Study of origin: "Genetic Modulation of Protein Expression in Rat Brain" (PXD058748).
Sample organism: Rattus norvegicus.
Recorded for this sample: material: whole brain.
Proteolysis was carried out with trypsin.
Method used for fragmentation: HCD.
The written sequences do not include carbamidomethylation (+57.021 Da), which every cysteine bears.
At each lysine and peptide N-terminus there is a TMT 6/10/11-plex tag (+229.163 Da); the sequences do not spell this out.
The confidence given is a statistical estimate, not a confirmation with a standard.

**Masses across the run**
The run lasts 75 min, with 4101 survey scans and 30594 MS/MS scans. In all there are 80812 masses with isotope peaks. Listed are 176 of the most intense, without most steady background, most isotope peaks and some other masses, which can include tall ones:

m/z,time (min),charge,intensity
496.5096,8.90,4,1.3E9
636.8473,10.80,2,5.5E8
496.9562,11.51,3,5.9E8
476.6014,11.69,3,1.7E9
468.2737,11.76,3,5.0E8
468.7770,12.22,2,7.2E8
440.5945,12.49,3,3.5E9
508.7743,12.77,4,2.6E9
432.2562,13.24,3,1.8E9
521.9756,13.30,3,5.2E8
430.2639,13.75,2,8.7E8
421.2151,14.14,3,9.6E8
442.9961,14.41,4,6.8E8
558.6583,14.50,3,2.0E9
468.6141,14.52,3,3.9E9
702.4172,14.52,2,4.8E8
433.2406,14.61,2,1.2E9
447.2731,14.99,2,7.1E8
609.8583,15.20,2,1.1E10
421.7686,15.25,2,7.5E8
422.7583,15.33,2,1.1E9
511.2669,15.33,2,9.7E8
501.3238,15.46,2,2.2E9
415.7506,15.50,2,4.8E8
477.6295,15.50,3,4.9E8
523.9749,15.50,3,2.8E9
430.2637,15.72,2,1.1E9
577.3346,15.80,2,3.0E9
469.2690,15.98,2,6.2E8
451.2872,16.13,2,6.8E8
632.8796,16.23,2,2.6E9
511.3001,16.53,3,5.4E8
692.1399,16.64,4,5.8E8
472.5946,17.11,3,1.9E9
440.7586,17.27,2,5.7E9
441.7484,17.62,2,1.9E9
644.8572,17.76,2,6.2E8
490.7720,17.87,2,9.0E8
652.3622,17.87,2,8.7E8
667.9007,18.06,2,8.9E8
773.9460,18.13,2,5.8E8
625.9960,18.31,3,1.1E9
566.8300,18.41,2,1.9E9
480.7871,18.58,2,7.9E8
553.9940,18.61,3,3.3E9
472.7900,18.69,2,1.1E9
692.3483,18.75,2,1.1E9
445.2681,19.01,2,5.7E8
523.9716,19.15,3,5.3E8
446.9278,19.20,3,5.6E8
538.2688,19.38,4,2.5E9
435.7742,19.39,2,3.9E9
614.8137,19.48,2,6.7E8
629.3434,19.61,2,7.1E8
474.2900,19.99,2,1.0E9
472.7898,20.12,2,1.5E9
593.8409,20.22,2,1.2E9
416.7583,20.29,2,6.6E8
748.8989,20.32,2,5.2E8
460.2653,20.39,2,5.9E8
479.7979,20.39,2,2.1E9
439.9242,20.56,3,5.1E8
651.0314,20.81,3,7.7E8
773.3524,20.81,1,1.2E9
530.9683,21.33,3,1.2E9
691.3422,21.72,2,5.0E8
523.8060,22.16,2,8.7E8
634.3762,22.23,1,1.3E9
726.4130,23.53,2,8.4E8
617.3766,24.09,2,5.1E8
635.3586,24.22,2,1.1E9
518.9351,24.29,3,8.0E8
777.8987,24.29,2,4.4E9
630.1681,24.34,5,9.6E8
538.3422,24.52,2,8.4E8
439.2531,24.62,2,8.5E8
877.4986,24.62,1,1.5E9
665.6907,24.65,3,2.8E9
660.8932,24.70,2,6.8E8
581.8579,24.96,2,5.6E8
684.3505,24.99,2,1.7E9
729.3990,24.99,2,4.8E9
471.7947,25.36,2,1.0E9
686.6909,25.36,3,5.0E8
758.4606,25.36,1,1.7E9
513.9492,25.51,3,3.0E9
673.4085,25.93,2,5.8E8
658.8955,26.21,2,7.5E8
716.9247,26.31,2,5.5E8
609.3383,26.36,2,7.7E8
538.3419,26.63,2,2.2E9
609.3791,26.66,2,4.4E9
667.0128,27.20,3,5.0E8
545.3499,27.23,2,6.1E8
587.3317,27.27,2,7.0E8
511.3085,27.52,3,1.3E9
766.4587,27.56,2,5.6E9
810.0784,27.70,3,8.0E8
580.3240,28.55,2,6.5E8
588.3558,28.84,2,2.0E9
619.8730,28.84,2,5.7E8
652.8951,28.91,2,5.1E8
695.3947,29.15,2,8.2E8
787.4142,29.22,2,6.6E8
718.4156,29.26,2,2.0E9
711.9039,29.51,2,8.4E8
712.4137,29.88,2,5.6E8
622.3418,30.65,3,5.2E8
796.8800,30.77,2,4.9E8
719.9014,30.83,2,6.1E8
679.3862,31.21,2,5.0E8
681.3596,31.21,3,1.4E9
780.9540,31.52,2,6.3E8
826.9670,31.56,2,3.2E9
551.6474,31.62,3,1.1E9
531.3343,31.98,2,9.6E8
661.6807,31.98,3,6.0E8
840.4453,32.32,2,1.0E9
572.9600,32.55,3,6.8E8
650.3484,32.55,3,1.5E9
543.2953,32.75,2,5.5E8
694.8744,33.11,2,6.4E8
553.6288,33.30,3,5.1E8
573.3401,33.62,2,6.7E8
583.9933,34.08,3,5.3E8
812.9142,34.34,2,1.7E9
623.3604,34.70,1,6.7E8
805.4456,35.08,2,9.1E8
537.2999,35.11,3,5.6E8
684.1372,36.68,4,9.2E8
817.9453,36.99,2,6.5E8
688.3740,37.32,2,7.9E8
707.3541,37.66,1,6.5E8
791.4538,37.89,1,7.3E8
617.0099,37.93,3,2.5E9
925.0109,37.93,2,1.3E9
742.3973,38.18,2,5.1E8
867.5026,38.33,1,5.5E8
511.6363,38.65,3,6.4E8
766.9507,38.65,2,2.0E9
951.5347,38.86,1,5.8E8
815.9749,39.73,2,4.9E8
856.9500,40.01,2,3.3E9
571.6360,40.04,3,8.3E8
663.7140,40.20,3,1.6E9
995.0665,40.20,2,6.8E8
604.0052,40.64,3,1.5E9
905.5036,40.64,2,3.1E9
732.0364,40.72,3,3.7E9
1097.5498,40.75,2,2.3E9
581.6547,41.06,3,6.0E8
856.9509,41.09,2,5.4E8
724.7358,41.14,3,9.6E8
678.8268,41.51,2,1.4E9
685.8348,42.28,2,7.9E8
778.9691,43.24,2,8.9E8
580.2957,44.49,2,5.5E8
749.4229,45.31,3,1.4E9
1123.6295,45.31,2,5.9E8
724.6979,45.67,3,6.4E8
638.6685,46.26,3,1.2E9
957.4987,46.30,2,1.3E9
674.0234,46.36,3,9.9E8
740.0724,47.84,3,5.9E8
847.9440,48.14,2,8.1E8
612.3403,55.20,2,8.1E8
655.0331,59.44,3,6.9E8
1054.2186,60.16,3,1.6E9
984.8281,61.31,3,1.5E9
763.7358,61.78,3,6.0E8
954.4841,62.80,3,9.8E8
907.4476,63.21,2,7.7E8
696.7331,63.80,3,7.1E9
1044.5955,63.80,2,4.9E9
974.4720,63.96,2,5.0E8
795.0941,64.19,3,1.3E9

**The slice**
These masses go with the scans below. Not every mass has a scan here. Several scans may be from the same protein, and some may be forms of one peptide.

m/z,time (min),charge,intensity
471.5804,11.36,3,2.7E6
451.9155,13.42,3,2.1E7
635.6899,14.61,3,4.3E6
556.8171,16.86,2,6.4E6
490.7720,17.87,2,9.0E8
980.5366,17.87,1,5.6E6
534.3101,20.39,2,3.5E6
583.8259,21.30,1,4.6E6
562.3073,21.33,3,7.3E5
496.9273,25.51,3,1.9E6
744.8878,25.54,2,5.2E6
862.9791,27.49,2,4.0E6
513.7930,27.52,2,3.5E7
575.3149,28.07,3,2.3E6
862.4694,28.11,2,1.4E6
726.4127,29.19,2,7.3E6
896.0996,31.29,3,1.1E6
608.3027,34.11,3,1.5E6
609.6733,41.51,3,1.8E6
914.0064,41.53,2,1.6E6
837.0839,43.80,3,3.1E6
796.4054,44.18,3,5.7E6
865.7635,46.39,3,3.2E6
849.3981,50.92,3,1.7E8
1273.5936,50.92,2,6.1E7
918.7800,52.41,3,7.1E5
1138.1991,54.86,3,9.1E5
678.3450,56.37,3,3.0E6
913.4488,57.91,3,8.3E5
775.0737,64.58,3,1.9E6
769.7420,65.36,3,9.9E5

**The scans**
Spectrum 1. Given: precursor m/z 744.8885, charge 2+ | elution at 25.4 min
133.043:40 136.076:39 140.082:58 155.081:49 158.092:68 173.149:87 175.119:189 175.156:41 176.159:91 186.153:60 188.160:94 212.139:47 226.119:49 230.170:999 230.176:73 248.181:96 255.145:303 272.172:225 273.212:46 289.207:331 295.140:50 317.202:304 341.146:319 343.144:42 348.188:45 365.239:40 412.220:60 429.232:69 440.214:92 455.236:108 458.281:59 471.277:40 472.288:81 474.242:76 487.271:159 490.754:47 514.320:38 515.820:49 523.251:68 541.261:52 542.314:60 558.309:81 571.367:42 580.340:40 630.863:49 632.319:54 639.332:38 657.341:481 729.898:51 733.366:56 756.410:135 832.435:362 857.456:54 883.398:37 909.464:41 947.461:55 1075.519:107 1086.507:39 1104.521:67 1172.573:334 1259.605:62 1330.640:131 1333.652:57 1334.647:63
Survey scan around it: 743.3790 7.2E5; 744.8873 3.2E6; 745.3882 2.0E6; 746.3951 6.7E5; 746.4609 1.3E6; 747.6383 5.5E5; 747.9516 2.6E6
Top hit: SPGADVTCSLPR
Confidence: secure, 99%
Other candidates: nothing close
Explained peaks:
133.043 → imm. C(cam)
155.081 → internal PG
158.092 → y1-NH3+
175.119 → y1+
226.119 → internal PGA
230.170 → intact tag
255.145 → y2-NH3+
272.172 → y2+
289.207 → a1+
317.202 → b1+
341.146 → internal PGAD
440.214 → internal PGADV
471.277 → b3+
472.288 → y4+
514.320 → a4+
541.261 → internal PGADVT
542.314 → b4+
632.319 → y5+
639.332 → b5-H2O+
657.341 → b5+
733.366 → y6+
756.410 → b6+
832.435 → y7+
857.456 → b7+
947.461 → y8+
1075.519 → y10+
1086.507 → b9-H2O+
1104.521 → b9+
1172.573 → y11+

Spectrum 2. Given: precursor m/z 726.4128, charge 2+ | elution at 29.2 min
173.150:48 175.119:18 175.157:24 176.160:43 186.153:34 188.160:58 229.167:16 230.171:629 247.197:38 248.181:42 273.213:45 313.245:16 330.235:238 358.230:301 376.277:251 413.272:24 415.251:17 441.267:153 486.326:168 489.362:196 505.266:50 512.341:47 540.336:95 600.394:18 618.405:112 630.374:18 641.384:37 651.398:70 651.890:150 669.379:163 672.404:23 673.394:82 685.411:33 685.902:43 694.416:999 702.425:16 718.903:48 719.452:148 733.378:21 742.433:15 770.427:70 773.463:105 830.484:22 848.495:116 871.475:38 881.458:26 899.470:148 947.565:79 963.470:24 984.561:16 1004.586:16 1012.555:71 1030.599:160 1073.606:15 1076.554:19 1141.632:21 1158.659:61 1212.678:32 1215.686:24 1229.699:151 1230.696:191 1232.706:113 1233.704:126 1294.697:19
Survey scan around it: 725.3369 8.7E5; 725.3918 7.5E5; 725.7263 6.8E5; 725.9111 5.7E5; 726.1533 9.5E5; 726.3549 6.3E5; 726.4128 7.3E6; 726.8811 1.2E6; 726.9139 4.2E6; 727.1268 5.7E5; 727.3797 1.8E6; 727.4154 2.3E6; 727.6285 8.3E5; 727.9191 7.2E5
Top hit: QM[Oxidation]VETELK
Confidence: secure, 99%
Other candidates: nothing close
Explained peaks:
230.171 → intact tag
330.235 → a1+
358.230 → b1+
376.277 → y1+
441.267 → b2-CH4SO+
489.362 → y2+
505.266 → b2+
540.336 → b3-CH4SO+
600.394 → y3-H2O+
618.405 → y3+
669.379 → b4-CH4SO+
694.416 → precursor-CH4SO++
702.425 → y4-NH3+
719.452 → y4+
733.378 → b4+
770.427 → b5-CH4SO+
830.484 → y5-H2O+
848.495 → y5+
899.470 → b6-CH4SO+
947.565 → y6+
963.470 → b6+
1012.555 → b7-CH4SO+
1030.599 → y7-CH4SO+
1076.554 → b7+

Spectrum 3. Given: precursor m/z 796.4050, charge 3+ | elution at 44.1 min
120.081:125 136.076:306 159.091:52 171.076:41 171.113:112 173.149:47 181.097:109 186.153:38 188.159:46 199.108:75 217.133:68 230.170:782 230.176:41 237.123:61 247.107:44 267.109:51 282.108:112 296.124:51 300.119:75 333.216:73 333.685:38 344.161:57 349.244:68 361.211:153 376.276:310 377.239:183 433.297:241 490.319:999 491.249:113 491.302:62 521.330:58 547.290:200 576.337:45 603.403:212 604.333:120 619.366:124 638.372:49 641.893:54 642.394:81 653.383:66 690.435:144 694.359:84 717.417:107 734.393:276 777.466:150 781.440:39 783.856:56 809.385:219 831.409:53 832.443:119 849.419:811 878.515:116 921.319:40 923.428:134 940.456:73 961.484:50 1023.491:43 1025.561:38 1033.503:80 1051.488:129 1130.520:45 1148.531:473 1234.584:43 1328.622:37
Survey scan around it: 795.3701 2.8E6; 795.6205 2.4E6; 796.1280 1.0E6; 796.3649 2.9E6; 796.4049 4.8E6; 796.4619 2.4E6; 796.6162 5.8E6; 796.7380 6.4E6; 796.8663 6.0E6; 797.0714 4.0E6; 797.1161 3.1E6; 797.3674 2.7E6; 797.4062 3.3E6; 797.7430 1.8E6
Top hit: FLEDDPSDPTYTSSLGGK
Confidence: secure, 99%
Other candidates: nothing close
Explained peaks:
120.081 → imm. F
136.076 → imm. Y
171.113 → internal LG
181.097 → internal PT-H2O
199.108 → internal PT
230.170 → intact tag
282.108 → internal DPS-H2O
300.119 → internal DPS
349.244 → a1+
376.276 → y1+
377.239 → b1+
433.297 → y2+
490.319 → b2+
603.403 → y4+
619.366 → b3+
690.435 → y5+
734.393 → b4+
777.466 → y6+
831.409 → b5-H2O+
849.419 → b5+
878.515 → y7+
1033.503 → b7+
1130.520 → b8-H2O+
1148.531 → b8+
1328.622 → b10-H2O+

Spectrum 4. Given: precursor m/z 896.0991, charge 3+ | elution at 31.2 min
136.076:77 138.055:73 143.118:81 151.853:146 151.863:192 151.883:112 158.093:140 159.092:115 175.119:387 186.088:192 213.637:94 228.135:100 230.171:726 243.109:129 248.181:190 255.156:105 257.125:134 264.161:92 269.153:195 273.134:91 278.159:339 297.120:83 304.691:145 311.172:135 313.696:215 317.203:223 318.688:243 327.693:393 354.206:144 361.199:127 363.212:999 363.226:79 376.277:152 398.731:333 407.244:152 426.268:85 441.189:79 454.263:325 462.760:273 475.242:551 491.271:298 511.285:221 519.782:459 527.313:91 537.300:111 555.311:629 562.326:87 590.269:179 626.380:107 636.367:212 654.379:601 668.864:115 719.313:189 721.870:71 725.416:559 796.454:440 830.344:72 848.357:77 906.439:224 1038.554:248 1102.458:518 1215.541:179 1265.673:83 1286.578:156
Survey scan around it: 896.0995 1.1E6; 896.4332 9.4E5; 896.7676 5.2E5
Top hit: SHTVAAQGGINAALGNM[Oxidation]EEDNWR
Confidence: secure, 99%
Other candidates: nothing close
Explained peaks:
158.093 → y1-NH3+
159.092 → imm. W
175.119 → y1+
186.088 → internal QG
228.135 → internal IN
230.171 → intact tag
243.109 → internal QGG
257.125 → internal AQG
269.153 → b3-H2O++
278.159 → b3++
317.203 → b1+
318.688 → b4-H2O++
327.693 → b4++
354.206 → b5-H2O++
361.199 → y2+
363.212 → b5++
398.731 → b6++
426.268 → a2+
454.263 → b2+
462.760 → b7++
475.242 → y3+
491.271 → b8++
519.782 → b9++
527.313 → a3+
537.300 → b3-H2O+
555.311 → b3+
590.269 → y4+
626.380 → a4+
636.367 → b4-H2O+
654.379 → b4+
668.864 → b12++
719.313 → y5+
725.416 → b5+
796.454 → b6+
830.344 → y6-H2O+
848.357 → y6+
1038.554 → b9+
1102.458 → y9-CH4SO+
1215.541 → y10-CH4SO+
1265.673 → b11+
1286.578 → y11-CH4SO+

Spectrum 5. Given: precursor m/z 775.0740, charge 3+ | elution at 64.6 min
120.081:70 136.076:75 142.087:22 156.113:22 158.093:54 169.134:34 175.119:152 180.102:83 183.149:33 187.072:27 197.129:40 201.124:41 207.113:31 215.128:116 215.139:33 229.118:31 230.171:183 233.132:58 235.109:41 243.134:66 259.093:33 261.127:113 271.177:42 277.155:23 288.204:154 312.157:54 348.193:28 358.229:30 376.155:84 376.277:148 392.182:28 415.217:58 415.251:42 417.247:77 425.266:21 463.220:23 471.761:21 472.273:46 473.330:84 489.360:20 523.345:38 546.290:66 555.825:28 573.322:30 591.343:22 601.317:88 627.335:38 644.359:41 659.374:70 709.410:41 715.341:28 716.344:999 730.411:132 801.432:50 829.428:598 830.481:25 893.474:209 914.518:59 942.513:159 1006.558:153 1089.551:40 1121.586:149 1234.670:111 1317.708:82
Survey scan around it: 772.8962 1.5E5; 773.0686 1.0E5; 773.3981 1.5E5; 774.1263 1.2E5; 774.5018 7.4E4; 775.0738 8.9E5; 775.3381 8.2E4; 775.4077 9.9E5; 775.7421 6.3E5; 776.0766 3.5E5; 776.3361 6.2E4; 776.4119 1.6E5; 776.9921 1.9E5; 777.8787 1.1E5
Top hit: GAGGEDLIM[Oxidation]LDIYAIEELR
Confidence: secure, 99%
Other candidates: nothing close
Explained peaks:
136.076 → imm. Y
158.093 → y1-NH3+
175.119 → y1+
187.072 → internal GE
201.124 → internal DL-CO
207.113 → internal YA-CO
215.139 → internal IE-CO
229.118 → internal DL
230.171 → intact tag
233.132 → internal IM[Oxidation]-CO
235.109 → internal YA
243.134 → internal IE
259.093 → internal EE
261.127 → internal IM[Oxidation]
271.177 → y2-NH3+
277.155 → internal IY
288.204 → y2+
348.193 → internal IYA
358.229 → b2+
376.155 → internal M[Oxidation]LD
392.182 → internal DIY
415.251 → b3+
417.247 → y3+
463.220 → internal DIYA
472.273 → b4+
546.290 → y4+
573.322 → a5+
601.317 → b5+
659.374 → y5+
716.344 → b6+
730.411 → y6+
801.432 → a7+
829.428 → b7+
893.474 → y7+
914.518 → a8+
942.513 → b8+
1006.558 → y8+
1089.551 → b9+
1121.586 → y9+
1234.670 → y10+
1317.708 → y11-CH4SO+

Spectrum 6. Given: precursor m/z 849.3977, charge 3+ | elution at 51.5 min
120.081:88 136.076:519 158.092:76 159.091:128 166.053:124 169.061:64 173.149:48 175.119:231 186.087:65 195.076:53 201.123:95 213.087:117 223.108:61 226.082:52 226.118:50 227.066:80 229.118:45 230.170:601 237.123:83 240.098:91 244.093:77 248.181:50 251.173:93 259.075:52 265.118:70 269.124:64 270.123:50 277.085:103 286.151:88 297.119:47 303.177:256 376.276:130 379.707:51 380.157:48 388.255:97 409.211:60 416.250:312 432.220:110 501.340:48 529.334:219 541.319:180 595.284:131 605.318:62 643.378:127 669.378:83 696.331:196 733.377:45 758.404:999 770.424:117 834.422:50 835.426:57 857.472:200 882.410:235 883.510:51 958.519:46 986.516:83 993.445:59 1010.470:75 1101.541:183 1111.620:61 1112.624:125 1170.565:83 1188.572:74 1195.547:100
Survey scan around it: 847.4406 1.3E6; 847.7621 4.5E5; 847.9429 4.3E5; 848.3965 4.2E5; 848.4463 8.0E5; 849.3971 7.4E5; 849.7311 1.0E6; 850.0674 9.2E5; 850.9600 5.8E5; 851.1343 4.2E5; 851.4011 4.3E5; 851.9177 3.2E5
Top hit: WINDVEDSYGQQWTYEQR
Confidence: secure, 99%
Other candidates: nothing close
Explained peaks:
136.076 → imm. Y
158.092 → y1-NH3+
159.091 → imm. W
175.119 → y1+
186.087 → internal GQ
201.123 → internal VE-CO
229.118 → internal VE
230.170 → intact tag
237.123 → internal TY-CO
265.118 → internal TY
286.151 → y2-NH3+
303.177 → y2+
388.255 → a1+
416.250 → b1+
432.220 → y3+
501.340 → a2+
529.334 → b2+
595.284 → y4+
643.378 → b3+
696.331 → y5+
758.404 → b4+
857.472 → b5+
882.410 → y6+
958.519 → a6+
986.516 → b6+
993.445 → y7-NH3+
1010.470 → y7+
1101.541 → b7+
1170.565 → b8-H2O+
1188.572 → b8+
1195.547 → y9+

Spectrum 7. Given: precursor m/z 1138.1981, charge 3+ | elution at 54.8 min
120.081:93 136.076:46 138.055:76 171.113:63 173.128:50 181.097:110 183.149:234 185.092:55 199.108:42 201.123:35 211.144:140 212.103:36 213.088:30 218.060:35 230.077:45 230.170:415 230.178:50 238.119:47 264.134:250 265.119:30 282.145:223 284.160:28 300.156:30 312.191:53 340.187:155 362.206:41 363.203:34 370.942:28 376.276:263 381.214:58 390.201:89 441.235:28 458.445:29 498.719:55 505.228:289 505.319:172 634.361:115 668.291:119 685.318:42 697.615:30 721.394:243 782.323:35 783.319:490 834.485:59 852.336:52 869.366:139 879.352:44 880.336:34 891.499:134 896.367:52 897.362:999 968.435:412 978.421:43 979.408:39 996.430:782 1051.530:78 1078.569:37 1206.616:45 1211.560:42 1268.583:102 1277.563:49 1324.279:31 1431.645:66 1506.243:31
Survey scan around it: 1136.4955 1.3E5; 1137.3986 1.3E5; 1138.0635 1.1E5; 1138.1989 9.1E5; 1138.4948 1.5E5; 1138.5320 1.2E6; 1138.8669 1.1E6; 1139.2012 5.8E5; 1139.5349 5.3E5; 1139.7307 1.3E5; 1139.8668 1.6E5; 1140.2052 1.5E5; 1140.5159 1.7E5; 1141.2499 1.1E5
Top hit: CDYDNVPTTVFTPLEYGCCGLSEEK
Confidence: secure, 99%
Other candidates: nothing close
Explained peaks:
120.081 → imm. F
136.076 → imm. Y
171.113 → internal GL
173.128 → internal TV-CO
181.097 → internal PT-H2O
183.149 → internal PL-CO
199.108 → internal PT
201.123 → internal TV
211.144 → internal PL
218.060 → internal GC
230.077 → internal DN
230.170 → intact tag
282.145 → internal PTT-H2O
300.156 → internal PTT
312.191 → internal TPL
340.187 → internal PLE
362.206 → a1+
376.276 → y1+
390.201 → b1+
441.235 → internal TPLE
505.228 → b2+
505.319 → y2+
634.361 → y3+
668.291 → b3+
721.394 → y4+
783.319 → b4+
834.485 → y5+
869.366 → a5+
879.352 → b5-H2O+
880.336 → b5-NH3+
891.499 → y6+
897.362 → b5+
968.435 → a6+
978.421 → b6-H2O+
979.408 → b6-NH3+
996.430 → b6+
1051.530 → y7+
1211.560 → y8+
1268.583 → y9+
1277.563 → b9-H2O+
1431.645 → y10+

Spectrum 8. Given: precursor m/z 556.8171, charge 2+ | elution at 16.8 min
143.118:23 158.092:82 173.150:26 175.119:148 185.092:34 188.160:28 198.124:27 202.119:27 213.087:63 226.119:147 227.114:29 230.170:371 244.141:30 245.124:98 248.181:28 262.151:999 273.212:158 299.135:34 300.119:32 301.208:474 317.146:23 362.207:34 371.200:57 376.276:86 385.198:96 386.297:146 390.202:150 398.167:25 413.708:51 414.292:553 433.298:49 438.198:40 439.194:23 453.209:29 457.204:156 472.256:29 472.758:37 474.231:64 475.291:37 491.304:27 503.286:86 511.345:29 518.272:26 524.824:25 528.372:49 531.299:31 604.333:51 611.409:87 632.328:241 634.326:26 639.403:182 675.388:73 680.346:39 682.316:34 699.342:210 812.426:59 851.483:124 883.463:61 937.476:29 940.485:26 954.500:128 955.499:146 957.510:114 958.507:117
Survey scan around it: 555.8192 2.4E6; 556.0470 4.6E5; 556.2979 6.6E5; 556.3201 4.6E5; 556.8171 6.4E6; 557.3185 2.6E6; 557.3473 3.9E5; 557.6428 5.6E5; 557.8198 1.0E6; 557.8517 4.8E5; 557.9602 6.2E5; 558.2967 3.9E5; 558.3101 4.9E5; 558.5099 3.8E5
Top hit: ALPQPDSR
Confidence: secure, 99%
Other candidates: nothing close
Explained peaks:
158.092 → y1-NH3+
175.119 → y1+
185.092 → internal PD-CO
198.124 → internal PQ-CO
213.087 → internal PD
226.119 → internal PQ
230.170 → intact tag
244.141 → y2-H2O+
245.124 → y2-NH3+
262.151 → y2+
273.212 → a1+
300.119 → internal PDS
301.208 → b1+
386.297 → a2+
414.292 → b2+
438.198 → internal PQPD
457.204 → y4-NH3+
474.231 → y4+
511.345 → b3+
611.409 → a4+
639.403 → b4+
682.316 → y6-NH3+
699.342 → y6+
812.426 → y7+
851.483 → b6+

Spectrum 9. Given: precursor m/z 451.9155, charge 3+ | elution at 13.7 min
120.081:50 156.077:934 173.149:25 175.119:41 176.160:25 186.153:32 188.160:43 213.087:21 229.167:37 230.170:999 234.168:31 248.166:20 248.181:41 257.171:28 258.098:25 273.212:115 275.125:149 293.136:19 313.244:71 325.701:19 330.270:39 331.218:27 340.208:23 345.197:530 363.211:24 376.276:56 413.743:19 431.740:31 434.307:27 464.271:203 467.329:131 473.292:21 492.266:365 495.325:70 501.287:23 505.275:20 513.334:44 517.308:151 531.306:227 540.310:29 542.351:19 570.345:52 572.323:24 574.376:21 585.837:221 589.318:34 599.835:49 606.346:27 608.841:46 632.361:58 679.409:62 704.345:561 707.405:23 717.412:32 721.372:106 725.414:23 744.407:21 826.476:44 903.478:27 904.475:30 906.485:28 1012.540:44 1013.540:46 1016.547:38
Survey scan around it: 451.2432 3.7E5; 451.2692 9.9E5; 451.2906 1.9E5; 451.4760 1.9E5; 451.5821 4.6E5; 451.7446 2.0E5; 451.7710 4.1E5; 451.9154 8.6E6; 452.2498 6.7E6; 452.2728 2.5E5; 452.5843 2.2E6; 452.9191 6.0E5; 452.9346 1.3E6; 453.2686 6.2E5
Top hit: DFPDKHH
Confidence: secure, 99%
Other candidates: nothing close
Explained peaks:
120.081 → imm. F
156.077 → y1+
213.087 → internal PD
230.170 → intact tag
275.125 → y2-H2O+
293.136 → y2+
325.701 → y3++
345.197 → b1+
431.740 → y5++
464.271 → a2+
467.329 → internal KH-CO
473.292 → internal DK
492.266 → b2+
495.325 → internal KH
505.275 → y6++
531.306 → b5++
570.345 → internal PDK
589.318 → b3+
599.835 → b6++
704.345 → b4+
707.405 → internal PDKH
717.412 → internal FPDK

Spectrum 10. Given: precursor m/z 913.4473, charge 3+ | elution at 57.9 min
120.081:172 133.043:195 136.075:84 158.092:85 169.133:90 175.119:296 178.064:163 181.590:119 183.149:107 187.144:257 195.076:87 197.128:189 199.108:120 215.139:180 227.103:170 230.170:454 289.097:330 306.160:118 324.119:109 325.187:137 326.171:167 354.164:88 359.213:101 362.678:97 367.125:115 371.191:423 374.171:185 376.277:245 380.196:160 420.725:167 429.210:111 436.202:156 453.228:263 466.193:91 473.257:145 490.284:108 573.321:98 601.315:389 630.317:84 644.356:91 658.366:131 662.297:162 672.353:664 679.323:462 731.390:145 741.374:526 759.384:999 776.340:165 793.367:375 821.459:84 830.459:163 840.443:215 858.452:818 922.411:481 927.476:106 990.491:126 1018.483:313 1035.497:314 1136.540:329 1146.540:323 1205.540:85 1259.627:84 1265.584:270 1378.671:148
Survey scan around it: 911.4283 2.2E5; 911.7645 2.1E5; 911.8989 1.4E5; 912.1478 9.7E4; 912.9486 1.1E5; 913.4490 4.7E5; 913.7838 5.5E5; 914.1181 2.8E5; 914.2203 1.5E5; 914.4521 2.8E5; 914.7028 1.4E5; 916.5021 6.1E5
Top hit: ENQASVCQLTLETLENPEFMR
Confidence: secure, 99%
Other candidates: nothing close
Explained peaks:
120.081 → imm. F
133.043 → imm. C(cam)
158.092 → y1-NH3+
175.119 → y1+
187.144 → internal LT-CO
197.128 → internal LT-H2O
199.108 → internal PE-CO
215.139 → internal LT
227.103 → internal PE
230.170 → intact tag
289.097 → internal CQ
306.160 → y2+
359.213 → b1+
374.171 → internal PEF
436.202 → y3-NH3+
453.228 → y3+
473.257 → b2+
573.321 → a3+
601.315 → b3+
644.356 → a4+
662.297 → y5-NH3+
672.353 → b4+
679.323 → y5+
731.390 → a5+
741.374 → b5-H2O+
759.384 → b5+
776.340 → y6-NH3+
793.367 → y6+
830.459 → a6+
840.443 → b6-H2O+
858.452 → b6+
922.411 → y7+
990.491 → y16++
1018.483 → b7+
1035.497 → y8+
1136.540 → y9+
1146.540 → b8+
1259.627 → b9+
1265.584 → y10+
1378.671 → y11+

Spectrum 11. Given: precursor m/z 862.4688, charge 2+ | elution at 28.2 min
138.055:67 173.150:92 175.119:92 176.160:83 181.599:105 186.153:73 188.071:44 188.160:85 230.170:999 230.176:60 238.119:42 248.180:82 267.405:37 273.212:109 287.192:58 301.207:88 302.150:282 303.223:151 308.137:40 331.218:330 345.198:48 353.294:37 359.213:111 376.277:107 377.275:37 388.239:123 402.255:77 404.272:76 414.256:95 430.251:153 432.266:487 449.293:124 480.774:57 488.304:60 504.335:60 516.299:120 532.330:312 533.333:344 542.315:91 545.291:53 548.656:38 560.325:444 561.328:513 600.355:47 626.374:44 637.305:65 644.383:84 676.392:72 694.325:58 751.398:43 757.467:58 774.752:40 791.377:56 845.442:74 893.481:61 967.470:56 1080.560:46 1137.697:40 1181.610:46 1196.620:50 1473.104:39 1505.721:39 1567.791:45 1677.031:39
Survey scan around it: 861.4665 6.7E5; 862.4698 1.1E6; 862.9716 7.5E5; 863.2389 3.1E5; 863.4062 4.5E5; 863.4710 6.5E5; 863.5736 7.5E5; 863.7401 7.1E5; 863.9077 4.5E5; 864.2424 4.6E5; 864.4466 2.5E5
Top hit: AELTISESCQK
Confidence: probable, 90%
Other candidates: nothing close
Explained peaks:
230.170 → intact tag
273.212 → a1+
301.207 → b1+
376.277 → y1+
402.255 → a2+
430.251 → b2+
504.335 → y2+
626.374 → b4-H2O+
644.383 → b4+
751.398 → y4+
757.467 → b5+
967.470 → y6+
1080.560 → y7+
1181.610 → y8+

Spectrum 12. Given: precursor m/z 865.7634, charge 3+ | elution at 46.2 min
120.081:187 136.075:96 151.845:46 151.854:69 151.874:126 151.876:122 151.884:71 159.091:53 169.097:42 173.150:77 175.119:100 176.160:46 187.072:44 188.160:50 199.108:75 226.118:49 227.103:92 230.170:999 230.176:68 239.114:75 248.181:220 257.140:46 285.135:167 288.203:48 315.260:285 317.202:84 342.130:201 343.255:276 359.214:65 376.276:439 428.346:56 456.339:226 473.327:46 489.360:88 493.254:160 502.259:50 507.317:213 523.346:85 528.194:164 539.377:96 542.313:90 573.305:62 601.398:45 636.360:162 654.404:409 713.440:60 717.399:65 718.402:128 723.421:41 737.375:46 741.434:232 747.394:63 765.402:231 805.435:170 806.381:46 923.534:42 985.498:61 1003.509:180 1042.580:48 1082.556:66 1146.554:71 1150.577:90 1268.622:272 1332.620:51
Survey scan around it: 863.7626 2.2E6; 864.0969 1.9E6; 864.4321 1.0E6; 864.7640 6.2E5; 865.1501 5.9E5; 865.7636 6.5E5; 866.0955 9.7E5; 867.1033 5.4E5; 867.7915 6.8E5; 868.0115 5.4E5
Top hit: ILM[Oxidation]DSPEDADIFHTEEMK
Confidence: secure, 99%
Other candidates: nothing close
Explained peaks:
120.081 → imm. F
230.170 → intact tag
315.260 → a1+
342.130 → internal PED
343.255 → b1+
376.276 → y1+
428.346 → a2+
456.339 → b2+
493.254 → y6-H2O++
502.259 → y6++
507.317 → y2+
528.194 → internal PEDAD
539.377 → b3-CH4SO+
636.360 → y3+
654.404 → b4-CH4SO+
718.402 → b4+
741.434 → b5-CH4SO+
747.394 → y4-H2O+
765.402 → y4+
805.435 → b5+
985.498 → y6-H2O+
1003.509 → y6+
1082.556 → b8-CH4SO+
1146.554 → b8+
1150.577 → y7+
1268.622 → b10-CH4SO+
1332.620 → b10+

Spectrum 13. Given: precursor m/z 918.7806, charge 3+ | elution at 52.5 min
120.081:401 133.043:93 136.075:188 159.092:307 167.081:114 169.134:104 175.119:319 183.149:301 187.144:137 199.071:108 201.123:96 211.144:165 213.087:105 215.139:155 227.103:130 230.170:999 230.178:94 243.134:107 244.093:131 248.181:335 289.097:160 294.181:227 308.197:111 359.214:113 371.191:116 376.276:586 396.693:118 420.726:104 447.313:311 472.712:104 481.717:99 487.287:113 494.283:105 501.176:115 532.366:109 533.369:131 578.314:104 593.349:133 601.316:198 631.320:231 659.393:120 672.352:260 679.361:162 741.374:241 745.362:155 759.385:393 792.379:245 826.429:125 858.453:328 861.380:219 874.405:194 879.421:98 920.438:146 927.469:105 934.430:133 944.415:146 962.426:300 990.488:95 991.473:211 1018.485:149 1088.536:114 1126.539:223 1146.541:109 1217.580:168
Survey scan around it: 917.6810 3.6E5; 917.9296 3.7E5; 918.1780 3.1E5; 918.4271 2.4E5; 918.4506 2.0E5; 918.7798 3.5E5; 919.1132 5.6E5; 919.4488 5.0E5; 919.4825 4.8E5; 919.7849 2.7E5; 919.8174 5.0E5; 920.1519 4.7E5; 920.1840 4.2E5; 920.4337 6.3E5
Compared with scan 10, this peptide measures about 16.00 Da heavier. Shared peaks include that scan's b1+, b3+, b4+, b5+, b6+, b7+, b8+ and y1+.
Top hit: ENQASVCQLTLETLENPEFM[Oxidation]R
Confidence: probable, 90%
Other candidates: nothing close
Explained peaks:
120.081 → imm. F
133.043 → imm. C(cam)
175.119 → y1+
230.170 → intact tag
359.214 → b1+
601.316 → b3+
631.320 → y5-CH4SO+
672.352 → b4+
741.374 → b5-H2O+
745.362 → y6-CH4SO+
759.385 → b5+
858.453 → b6+
874.405 → y7-CH4SO+
990.488 → a7+
1018.485 → b7+
1088.536 → y9-CH4SO+
1146.541 → b8+
1217.580 → y10-CH4SO+

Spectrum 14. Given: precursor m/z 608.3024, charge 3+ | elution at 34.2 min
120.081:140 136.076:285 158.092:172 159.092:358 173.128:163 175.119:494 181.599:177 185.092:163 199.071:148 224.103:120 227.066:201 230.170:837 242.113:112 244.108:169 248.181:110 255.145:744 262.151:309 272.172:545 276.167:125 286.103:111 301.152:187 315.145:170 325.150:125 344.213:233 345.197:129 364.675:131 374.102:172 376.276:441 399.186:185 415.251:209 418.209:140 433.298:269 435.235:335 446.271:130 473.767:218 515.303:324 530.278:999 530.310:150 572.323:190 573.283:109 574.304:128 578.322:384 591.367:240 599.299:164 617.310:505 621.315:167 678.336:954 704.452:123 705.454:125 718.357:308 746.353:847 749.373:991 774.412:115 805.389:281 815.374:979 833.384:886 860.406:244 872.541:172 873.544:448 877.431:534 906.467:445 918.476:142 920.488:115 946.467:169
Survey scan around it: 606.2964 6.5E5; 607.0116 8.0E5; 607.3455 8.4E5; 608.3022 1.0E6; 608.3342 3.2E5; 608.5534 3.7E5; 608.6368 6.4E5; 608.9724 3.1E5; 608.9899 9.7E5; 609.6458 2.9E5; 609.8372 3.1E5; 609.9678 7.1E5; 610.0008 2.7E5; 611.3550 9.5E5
Top hit: NADSESLQAGWYPR
Confidence: secure, 99%
Other candidates: nothing close
Explained peaks:
136.076 → imm. Y
158.092 → y1-NH3+
159.092 → imm. W
175.119 → y1+
230.170 → intact tag
244.108 → internal GW
255.145 → y2-NH3+
272.172 → y2+
315.145 → internal AGW
344.213 → b1+
415.251 → b2+
418.209 → y3-NH3+
435.235 → y3+
530.278 → b3+
599.299 → b4-H2O+
617.310 → b4+
621.315 → y4+
678.336 → y5+
718.357 → a5+
746.353 → b5+
749.373 → y6+
805.389 → a6+
815.374 → b6-H2O+
833.384 → b6+
860.406 → y7-NH3+
877.431 → y7+
918.476 → a7+
946.467 → b7+

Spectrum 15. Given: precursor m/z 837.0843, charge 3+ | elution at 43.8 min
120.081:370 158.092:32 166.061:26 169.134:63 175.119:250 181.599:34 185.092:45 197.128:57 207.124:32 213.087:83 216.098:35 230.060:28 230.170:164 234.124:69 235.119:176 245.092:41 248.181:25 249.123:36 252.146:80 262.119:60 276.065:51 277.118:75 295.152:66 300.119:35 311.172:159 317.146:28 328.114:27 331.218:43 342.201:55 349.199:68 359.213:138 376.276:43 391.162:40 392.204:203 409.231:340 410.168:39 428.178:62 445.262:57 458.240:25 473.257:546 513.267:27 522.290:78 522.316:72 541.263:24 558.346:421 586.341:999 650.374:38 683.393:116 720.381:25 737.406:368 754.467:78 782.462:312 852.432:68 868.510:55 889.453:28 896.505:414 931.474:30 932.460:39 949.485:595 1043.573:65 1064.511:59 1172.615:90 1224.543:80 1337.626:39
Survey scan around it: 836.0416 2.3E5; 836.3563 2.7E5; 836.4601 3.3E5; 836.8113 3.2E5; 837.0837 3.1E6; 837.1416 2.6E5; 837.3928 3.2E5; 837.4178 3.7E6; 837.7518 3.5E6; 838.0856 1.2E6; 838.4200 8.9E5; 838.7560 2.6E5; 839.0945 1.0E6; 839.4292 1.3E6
Top hit: ENLPVNFELCDPDSQLPHR
Confidence: secure, 99%
Other candidates: nothing close
Explained peaks:
120.081 → imm. F
158.092 → y1-NH3+
169.134 → internal PV-CO
175.119 → y1+
185.092 → internal DP-CO
197.128 → internal PV
207.124 → internal PH-CO
213.087 → internal DP
216.098 → internal SQ
230.170 → intact tag
234.124 → internal NF-CO
235.119 → internal PH
249.123 → internal FE-CO
262.119 → internal NF
276.065 → internal CD
277.118 → internal FE
295.152 → y2-NH3+
300.119 → internal PDS
311.172 → internal PVN
328.114 → internal DPD
331.218 → a1+
359.213 → b1+
391.162 → internal NFE
392.204 → y3-NH3+
409.231 → y3+
428.178 → internal PDSQ
445.262 → a2+
458.240 → internal PVNF
473.257 → b2+
522.316 → y4+
541.263 → internal PDSQL
558.346 → a3+
586.341 → b3+
650.374 → y5+
683.393 → b4+
720.381 → y6-NH3+
737.406 → y6+
754.467 → a5+
782.462 → b5+
852.432 → y7+
868.510 → a6+
896.505 → b6+
931.474 → y8-H2O+
932.460 → y8-NH3+
949.485 → y8+
1043.573 → b7+
1064.511 → y9+
1172.615 → b8+
1224.543 → y10+
1337.626 → y11+

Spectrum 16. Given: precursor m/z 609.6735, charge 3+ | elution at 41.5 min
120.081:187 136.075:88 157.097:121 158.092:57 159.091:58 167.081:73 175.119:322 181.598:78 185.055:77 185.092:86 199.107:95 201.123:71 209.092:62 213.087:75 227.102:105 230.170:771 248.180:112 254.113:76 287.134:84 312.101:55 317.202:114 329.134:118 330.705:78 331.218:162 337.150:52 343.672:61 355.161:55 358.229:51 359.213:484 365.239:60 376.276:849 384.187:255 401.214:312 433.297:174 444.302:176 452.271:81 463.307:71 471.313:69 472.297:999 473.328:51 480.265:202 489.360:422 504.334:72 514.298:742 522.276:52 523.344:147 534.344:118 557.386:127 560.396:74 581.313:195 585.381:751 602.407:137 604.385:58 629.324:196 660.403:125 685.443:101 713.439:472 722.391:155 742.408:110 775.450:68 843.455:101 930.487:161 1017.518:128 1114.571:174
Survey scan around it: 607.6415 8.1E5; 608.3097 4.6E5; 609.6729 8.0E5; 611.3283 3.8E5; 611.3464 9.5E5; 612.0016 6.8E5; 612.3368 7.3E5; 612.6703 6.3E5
Top hit: ELLQPSSTLDIPER
Confidence: secure, 99%
Other candidates: nothing close
Explained peaks:
157.097 → internal PS-CO
158.092 → y1-NH3+
167.081 → internal PS-H2O
175.119 → y1+
185.092 → internal PS
199.107 → internal PE-CO
209.092 → internal PE-H2O
227.102 → internal PE
230.170 → intact tag
287.134 → y2-NH3+
331.218 → a1+
359.213 → b1+
384.187 → y3-NH3+
401.214 → y3+
444.302 → a2+
472.297 → b2+
514.298 → y4+
557.386 → a3+
585.381 → b3+
629.324 → y5+
685.443 → a4+
713.439 → b4+
742.408 → y6+
843.455 → y7+
930.487 → y8+
1017.518 → y9+
1114.571 → y10+

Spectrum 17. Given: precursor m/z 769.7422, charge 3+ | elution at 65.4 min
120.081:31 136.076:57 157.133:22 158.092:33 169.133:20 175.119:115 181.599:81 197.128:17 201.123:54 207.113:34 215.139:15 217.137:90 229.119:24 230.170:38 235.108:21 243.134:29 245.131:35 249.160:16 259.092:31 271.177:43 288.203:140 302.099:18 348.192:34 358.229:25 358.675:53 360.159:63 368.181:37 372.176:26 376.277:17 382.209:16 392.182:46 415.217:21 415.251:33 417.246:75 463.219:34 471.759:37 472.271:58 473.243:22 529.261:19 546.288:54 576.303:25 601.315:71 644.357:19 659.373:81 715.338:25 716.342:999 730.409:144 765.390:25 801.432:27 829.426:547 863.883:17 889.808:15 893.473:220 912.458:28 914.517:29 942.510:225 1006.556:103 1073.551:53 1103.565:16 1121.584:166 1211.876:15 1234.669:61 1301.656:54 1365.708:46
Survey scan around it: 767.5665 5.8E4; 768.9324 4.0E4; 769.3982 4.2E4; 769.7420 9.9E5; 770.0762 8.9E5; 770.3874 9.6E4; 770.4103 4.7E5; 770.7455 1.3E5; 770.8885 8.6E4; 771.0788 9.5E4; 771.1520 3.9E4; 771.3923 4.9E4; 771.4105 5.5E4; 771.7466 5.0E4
Compared with scan 5, the neutral mass is about 16.00 Da lighter. The peaks in common include scan 5's y3+, y4+, y5+, y6+, y7+, y8+, y9+ and y10+. Shifted by that mass: scan 5's b9+ to 1073.551.
Top hit: GAGGEDLIMLDIYAIEELR
Confidence: secure, 99%
Other candidates: nothing close
Explained peaks:
136.076 → imm. Y
158.092 → y1-NH3+
175.119 → y1+
201.123 → internal DL-CO
207.113 → internal YA-CO
215.139 → internal IE-CO
217.137 → internal IM-CO
229.119 → internal DL
230.170 → intact tag
235.108 → internal YA
243.134 → internal IE
245.131 → internal IM
259.092 → internal EE
271.177 → y2-NH3+
288.203 → y2+
302.099 → internal GED
348.192 → internal IYA
358.229 → b2+
360.159 → internal MLD
372.176 → internal IEE
392.182 → internal DIY
415.251 → b3+
417.246 → y3+
463.219 → internal DIYA
472.271 → b4+
473.243 → internal DLIM
529.261 → y4-NH3+
546.288 → y4+
601.315 → b5+
659.373 → y5+
716.342 → b6+
730.409 → y6+
801.432 → a7+
829.426 → b7+
893.473 → y7+
914.517 → a8+
942.510 → b8+
1006.556 → y8+
1073.551 → b9+
1103.565 → y9-H2O+
1121.584 → y9+
1234.669 → y10+
1301.656 → b11+
1365.708 → y11+

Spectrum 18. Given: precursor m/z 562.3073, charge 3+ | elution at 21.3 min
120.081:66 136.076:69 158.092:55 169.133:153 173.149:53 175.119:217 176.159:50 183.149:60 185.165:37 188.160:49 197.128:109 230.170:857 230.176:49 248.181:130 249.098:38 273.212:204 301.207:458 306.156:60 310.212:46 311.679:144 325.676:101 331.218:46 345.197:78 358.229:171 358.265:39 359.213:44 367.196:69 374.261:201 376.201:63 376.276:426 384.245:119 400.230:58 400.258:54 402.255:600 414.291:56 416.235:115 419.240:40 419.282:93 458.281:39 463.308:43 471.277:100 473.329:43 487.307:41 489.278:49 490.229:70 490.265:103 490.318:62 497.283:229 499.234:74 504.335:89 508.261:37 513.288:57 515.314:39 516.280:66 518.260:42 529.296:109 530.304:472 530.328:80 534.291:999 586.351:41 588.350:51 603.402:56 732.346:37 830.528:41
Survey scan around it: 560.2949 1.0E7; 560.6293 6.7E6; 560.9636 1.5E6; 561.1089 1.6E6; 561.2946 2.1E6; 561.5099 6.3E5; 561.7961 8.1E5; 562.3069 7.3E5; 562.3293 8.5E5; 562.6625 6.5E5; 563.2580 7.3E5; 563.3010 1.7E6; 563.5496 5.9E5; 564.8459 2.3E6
Top hit: EGPHTMDAIQK
Confidence: probable, 90%
Other candidates: nothing close
Explained peaks:
230.170 → intact tag
325.676 → b4++
331.218 → a1+
358.265 → y1-H2O+
359.213 → b1+
367.196 → b5-H2O++
376.201 → b5++
376.276 → y1+
416.235 → b2+
487.307 → y2-NH3+
490.229 → b7-H2O++
499.234 → b7++
504.335 → y2+
513.288 → b3+

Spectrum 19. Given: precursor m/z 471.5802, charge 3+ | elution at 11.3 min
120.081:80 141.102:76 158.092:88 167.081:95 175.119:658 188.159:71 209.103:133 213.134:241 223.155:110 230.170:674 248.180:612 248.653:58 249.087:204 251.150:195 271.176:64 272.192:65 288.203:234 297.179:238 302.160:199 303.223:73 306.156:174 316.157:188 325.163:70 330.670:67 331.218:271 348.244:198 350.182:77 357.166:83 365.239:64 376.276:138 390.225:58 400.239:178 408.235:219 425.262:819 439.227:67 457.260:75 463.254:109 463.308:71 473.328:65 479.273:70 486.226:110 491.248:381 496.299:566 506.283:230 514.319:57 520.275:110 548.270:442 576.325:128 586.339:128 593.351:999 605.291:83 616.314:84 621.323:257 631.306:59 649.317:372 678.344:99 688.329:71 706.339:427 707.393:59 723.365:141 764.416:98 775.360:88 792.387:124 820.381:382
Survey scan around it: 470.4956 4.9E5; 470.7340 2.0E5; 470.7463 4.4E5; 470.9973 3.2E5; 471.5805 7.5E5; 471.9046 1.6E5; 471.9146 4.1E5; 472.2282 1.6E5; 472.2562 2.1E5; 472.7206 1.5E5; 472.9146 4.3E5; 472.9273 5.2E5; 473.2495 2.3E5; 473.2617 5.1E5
Top hit: TCGTGNPAHLR
Confidence: secure, 99%
Other candidates: nothing close
Explained peaks:
158.092 → y1-NH3+
175.119 → y1+
209.103 → internal AH
213.134 → y3++
223.155 → internal HL-CO
230.170 → intact tag
248.653 → y4++
251.150 → internal HL
271.176 → y2-NH3+
288.203 → y2+
297.179 → y5++
303.223 → a1+
306.156 → internal PAH
331.218 → b1+
408.235 → y3-NH3+
425.262 → y3+
463.254 → a2+
479.273 → y4-NH3+
491.248 → b2+
496.299 → y4+
520.275 → a3+
548.270 → b3+
576.325 → y5-NH3+
593.351 → y5+
621.323 → a4+
631.306 → b4-H2O+
649.317 → b4+
678.344 → a5+
688.329 → b5-H2O+
706.339 → b5+
707.393 → y6+
764.416 → y7+
792.387 → a6+
820.381 → b6+

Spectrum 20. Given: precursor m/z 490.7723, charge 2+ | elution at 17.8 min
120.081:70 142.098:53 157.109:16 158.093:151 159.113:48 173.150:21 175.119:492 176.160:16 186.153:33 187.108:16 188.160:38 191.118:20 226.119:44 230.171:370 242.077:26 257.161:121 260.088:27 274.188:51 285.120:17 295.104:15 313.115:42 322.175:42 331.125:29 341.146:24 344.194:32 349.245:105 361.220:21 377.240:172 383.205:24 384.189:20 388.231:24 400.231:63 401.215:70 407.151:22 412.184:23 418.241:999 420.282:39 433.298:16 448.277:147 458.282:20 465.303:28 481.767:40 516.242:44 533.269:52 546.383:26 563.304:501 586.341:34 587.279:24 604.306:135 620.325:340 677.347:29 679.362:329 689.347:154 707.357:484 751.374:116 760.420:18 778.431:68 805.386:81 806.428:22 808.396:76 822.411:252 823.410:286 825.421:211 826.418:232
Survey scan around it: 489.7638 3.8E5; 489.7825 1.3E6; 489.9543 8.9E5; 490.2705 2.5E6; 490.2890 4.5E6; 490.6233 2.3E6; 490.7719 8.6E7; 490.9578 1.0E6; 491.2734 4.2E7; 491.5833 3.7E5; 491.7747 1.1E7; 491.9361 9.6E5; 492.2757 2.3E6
Top hit: FADGSVR
Confidence: secure, 99%
Other candidates: nothing close
Explained peaks:
120.081 → imm. F
157.109 → y1-H2O+
158.093 → y1-NH3+
159.113 → internal SV-CO
175.119 → y1+
187.108 → internal SV
230.171 → intact tag
242.077 → internal DGS-H2O
257.161 → y2-NH3+
260.088 → internal DGS
274.188 → y2+
331.125 → internal ADGS
344.194 → y3-NH3+
349.245 → a1+
361.220 → y3+
377.240 → b1+
400.231 → y4-H2O+
401.215 → y4-NH3+
418.241 → y4+
420.282 → a2+
448.277 → b2+
481.767 → precursor-H2O++
516.242 → y5-NH3+
533.269 → y5+
563.304 → b3+
587.279 → y6-NH3+
604.306 → y6+
620.325 → b4+
679.362 → a5+
689.347 → b5-H2O+
707.357 → b5+
778.431 → a6+
806.428 → b6+

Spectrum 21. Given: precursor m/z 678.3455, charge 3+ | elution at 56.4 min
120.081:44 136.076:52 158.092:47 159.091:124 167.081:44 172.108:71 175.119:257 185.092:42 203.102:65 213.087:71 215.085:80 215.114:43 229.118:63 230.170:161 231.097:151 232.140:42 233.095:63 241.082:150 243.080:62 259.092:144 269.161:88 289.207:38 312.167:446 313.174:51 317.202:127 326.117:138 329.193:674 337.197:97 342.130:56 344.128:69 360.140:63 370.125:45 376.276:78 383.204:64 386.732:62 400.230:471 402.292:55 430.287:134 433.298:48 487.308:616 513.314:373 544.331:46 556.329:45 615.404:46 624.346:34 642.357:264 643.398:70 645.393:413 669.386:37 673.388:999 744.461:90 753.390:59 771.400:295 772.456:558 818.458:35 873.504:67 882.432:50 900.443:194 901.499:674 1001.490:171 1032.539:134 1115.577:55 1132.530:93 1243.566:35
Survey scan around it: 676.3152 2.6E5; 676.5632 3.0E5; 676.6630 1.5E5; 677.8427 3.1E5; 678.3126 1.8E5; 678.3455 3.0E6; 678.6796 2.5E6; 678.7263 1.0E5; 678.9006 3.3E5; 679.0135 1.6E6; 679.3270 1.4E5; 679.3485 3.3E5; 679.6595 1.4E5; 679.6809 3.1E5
Top hit: SLGWVEMTEEELAPGR
Confidence: secure, 99%
Other candidates: nothing close
Explained peaks:
158.092 → y1-NH3+
159.091 → imm. W
175.119 → y1+
203.102 → internal TE-CO
213.087 → internal TE-H2O
215.085 → internal MT-H2O
215.114 → y2-NH3+
229.118 → internal VE
230.170 → intact tag
231.097 → internal TE
232.140 → y2+
233.095 → internal MT
241.082 → internal EE-H2O
259.092 → internal EE
289.207 → a1+
312.167 → y3-NH3+
317.202 → b1+
329.193 → y3+
342.130 → internal TEE-H2O
360.140 → internal TEE
383.204 → y4-NH3+
400.230 → y4+
402.292 → a2+
430.287 → b2+
487.308 → b3+
513.314 → y5+
624.346 → y6-H2O+
642.357 → y6+
645.393 → a4+
673.388 → b4+
744.461 → a5+
753.390 → y7-H2O+
771.400 → y7+
772.456 → b5+
873.504 → a6+
882.432 → y8-H2O+
900.443 → y8+
901.499 → b6+
1001.490 → y9+
1032.539 → b7+
1115.577 → b8-H2O+
1132.530 → y10+
1243.566 → y11-H2O+

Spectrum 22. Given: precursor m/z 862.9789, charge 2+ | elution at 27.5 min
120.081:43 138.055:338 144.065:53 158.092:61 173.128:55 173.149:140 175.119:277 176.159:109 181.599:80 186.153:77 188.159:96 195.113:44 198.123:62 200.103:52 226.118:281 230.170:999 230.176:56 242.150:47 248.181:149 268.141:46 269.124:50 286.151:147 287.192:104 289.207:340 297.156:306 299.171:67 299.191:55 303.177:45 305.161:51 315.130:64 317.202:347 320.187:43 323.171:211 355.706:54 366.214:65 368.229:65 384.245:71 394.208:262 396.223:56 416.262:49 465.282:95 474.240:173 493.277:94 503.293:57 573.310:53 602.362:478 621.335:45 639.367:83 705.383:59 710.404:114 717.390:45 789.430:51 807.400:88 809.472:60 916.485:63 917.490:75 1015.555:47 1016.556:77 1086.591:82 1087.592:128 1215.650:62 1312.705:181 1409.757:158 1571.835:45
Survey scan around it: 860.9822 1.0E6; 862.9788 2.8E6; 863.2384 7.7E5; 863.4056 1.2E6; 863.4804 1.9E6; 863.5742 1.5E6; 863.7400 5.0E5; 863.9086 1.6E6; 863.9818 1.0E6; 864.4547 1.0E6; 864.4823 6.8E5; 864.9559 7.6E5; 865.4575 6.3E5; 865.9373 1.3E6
Top hit: SPPQAVQADVSLQR
Confidence: secure, 99%
Other candidates: nothing close
Explained peaks:
158.092 → y1-NH3+
175.119 → y1+
230.170 → intact tag
286.151 → y2-NH3+
289.207 → a1+
297.156 → internal PQA
299.171 → internal QAV
303.177 → y2+
315.130 → internal QAD
317.202 → b1+
323.171 → internal PPQ
394.208 → internal PPQA
396.223 → internal PQAV
416.262 → y3+
493.277 → internal PPQAV
503.293 → y4+
602.362 → y5+
621.335 → internal PPQAVQ
639.367 → b4+
710.404 → b5+
717.390 → y6+
809.472 → b6+
916.485 → y8+
1015.555 → y9+
1086.591 → y10+

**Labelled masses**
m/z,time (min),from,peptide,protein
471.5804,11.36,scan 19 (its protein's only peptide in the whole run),TCGTGNPAHLR,Dzank1 (rests on one peptide)
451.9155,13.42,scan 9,DFPDKHH,Ndufb6
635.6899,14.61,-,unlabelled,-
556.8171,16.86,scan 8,ALPQPDSR,Ylpm1
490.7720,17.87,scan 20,FADGSVR,Sdha
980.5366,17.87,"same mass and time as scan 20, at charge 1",FADGSVR,Sdha
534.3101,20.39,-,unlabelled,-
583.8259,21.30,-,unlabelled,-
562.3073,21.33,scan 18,EGPHTMDAIQK,Dmd
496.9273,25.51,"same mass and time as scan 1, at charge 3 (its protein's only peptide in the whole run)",SPGADVTCSLPR,Atg2b (rests on one peptide)
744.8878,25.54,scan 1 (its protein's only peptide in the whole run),SPGADVTCSLPR,Atg2b (rests on one peptide)
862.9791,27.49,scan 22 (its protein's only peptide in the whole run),SPPQAVQADVSLQR,Ptprn (rests on one peptide)
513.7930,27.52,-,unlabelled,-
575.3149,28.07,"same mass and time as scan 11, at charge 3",AELTISESCQK,Tmem132e
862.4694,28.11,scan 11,AELTISESCQK,Tmem132e
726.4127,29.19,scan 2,QM[Oxidation]VETELK,Ywhae
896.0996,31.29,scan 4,SHTVAAQGGINAALGNM[Oxidation]EEDNWR,Sdha
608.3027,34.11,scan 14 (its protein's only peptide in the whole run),NADSESLQAGWYPR,Nudt18 (rests on one peptide)
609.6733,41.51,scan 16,ELLQPSSTLDIPER,Tmem132e
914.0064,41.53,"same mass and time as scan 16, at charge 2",ELLQPSSTLDIPER,Tmem132e
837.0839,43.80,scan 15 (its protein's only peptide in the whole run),ENLPVNFELCDPDSQLPHR,Eif2ak2 (rests on one peptide)
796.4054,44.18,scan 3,FLEDDPSDPTYTSSLGGK,Ephb3
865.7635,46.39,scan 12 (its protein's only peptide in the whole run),ILM[Oxidation]DSPEDADIFHTEEMK,Prkab1 (rests on one peptide)
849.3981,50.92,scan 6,WINDVEDSYGQQWTYEQR,Atp1a1
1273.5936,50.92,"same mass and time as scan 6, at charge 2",WINDVEDSYGQQWTYEQR,Atp1a1
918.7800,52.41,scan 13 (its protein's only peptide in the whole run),ENQASVCQLTLETLENPEFM[Oxidation]R,Ankle2 (rests on one peptide)
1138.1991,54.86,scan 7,CDYDNVPTTVFTPLEYGCCGLSEEK,Txnrd1
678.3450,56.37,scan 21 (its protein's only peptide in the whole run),SLGWVEMTEEELAPGR,Apbb1 (rests on one peptide)
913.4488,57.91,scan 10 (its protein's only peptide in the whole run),ENQASVCQLTLETLENPEFMR,Ankle2 (rests on one peptide)
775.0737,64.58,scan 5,GAGGEDLIM[Oxidation]LDIYAIEELR,Aars1
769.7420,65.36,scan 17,GAGGEDLIMLDIYAIEELR,Aars1

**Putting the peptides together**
- Scans 4 and 20: 2 peptides of Succinate dehydrogenase [ubiquinone] flavoprotein subunit, mitochondrial (Sdha, Q920L2). These scans cover residues 90-112 and 493-499 of its 656 residues.
- Scans 11 and 16: 2 peptides of Transmembrane protein 132E (Tmem132e, A0A096MJF9). These scans cover residues 106-119 and 785-795 of its 1073 residues.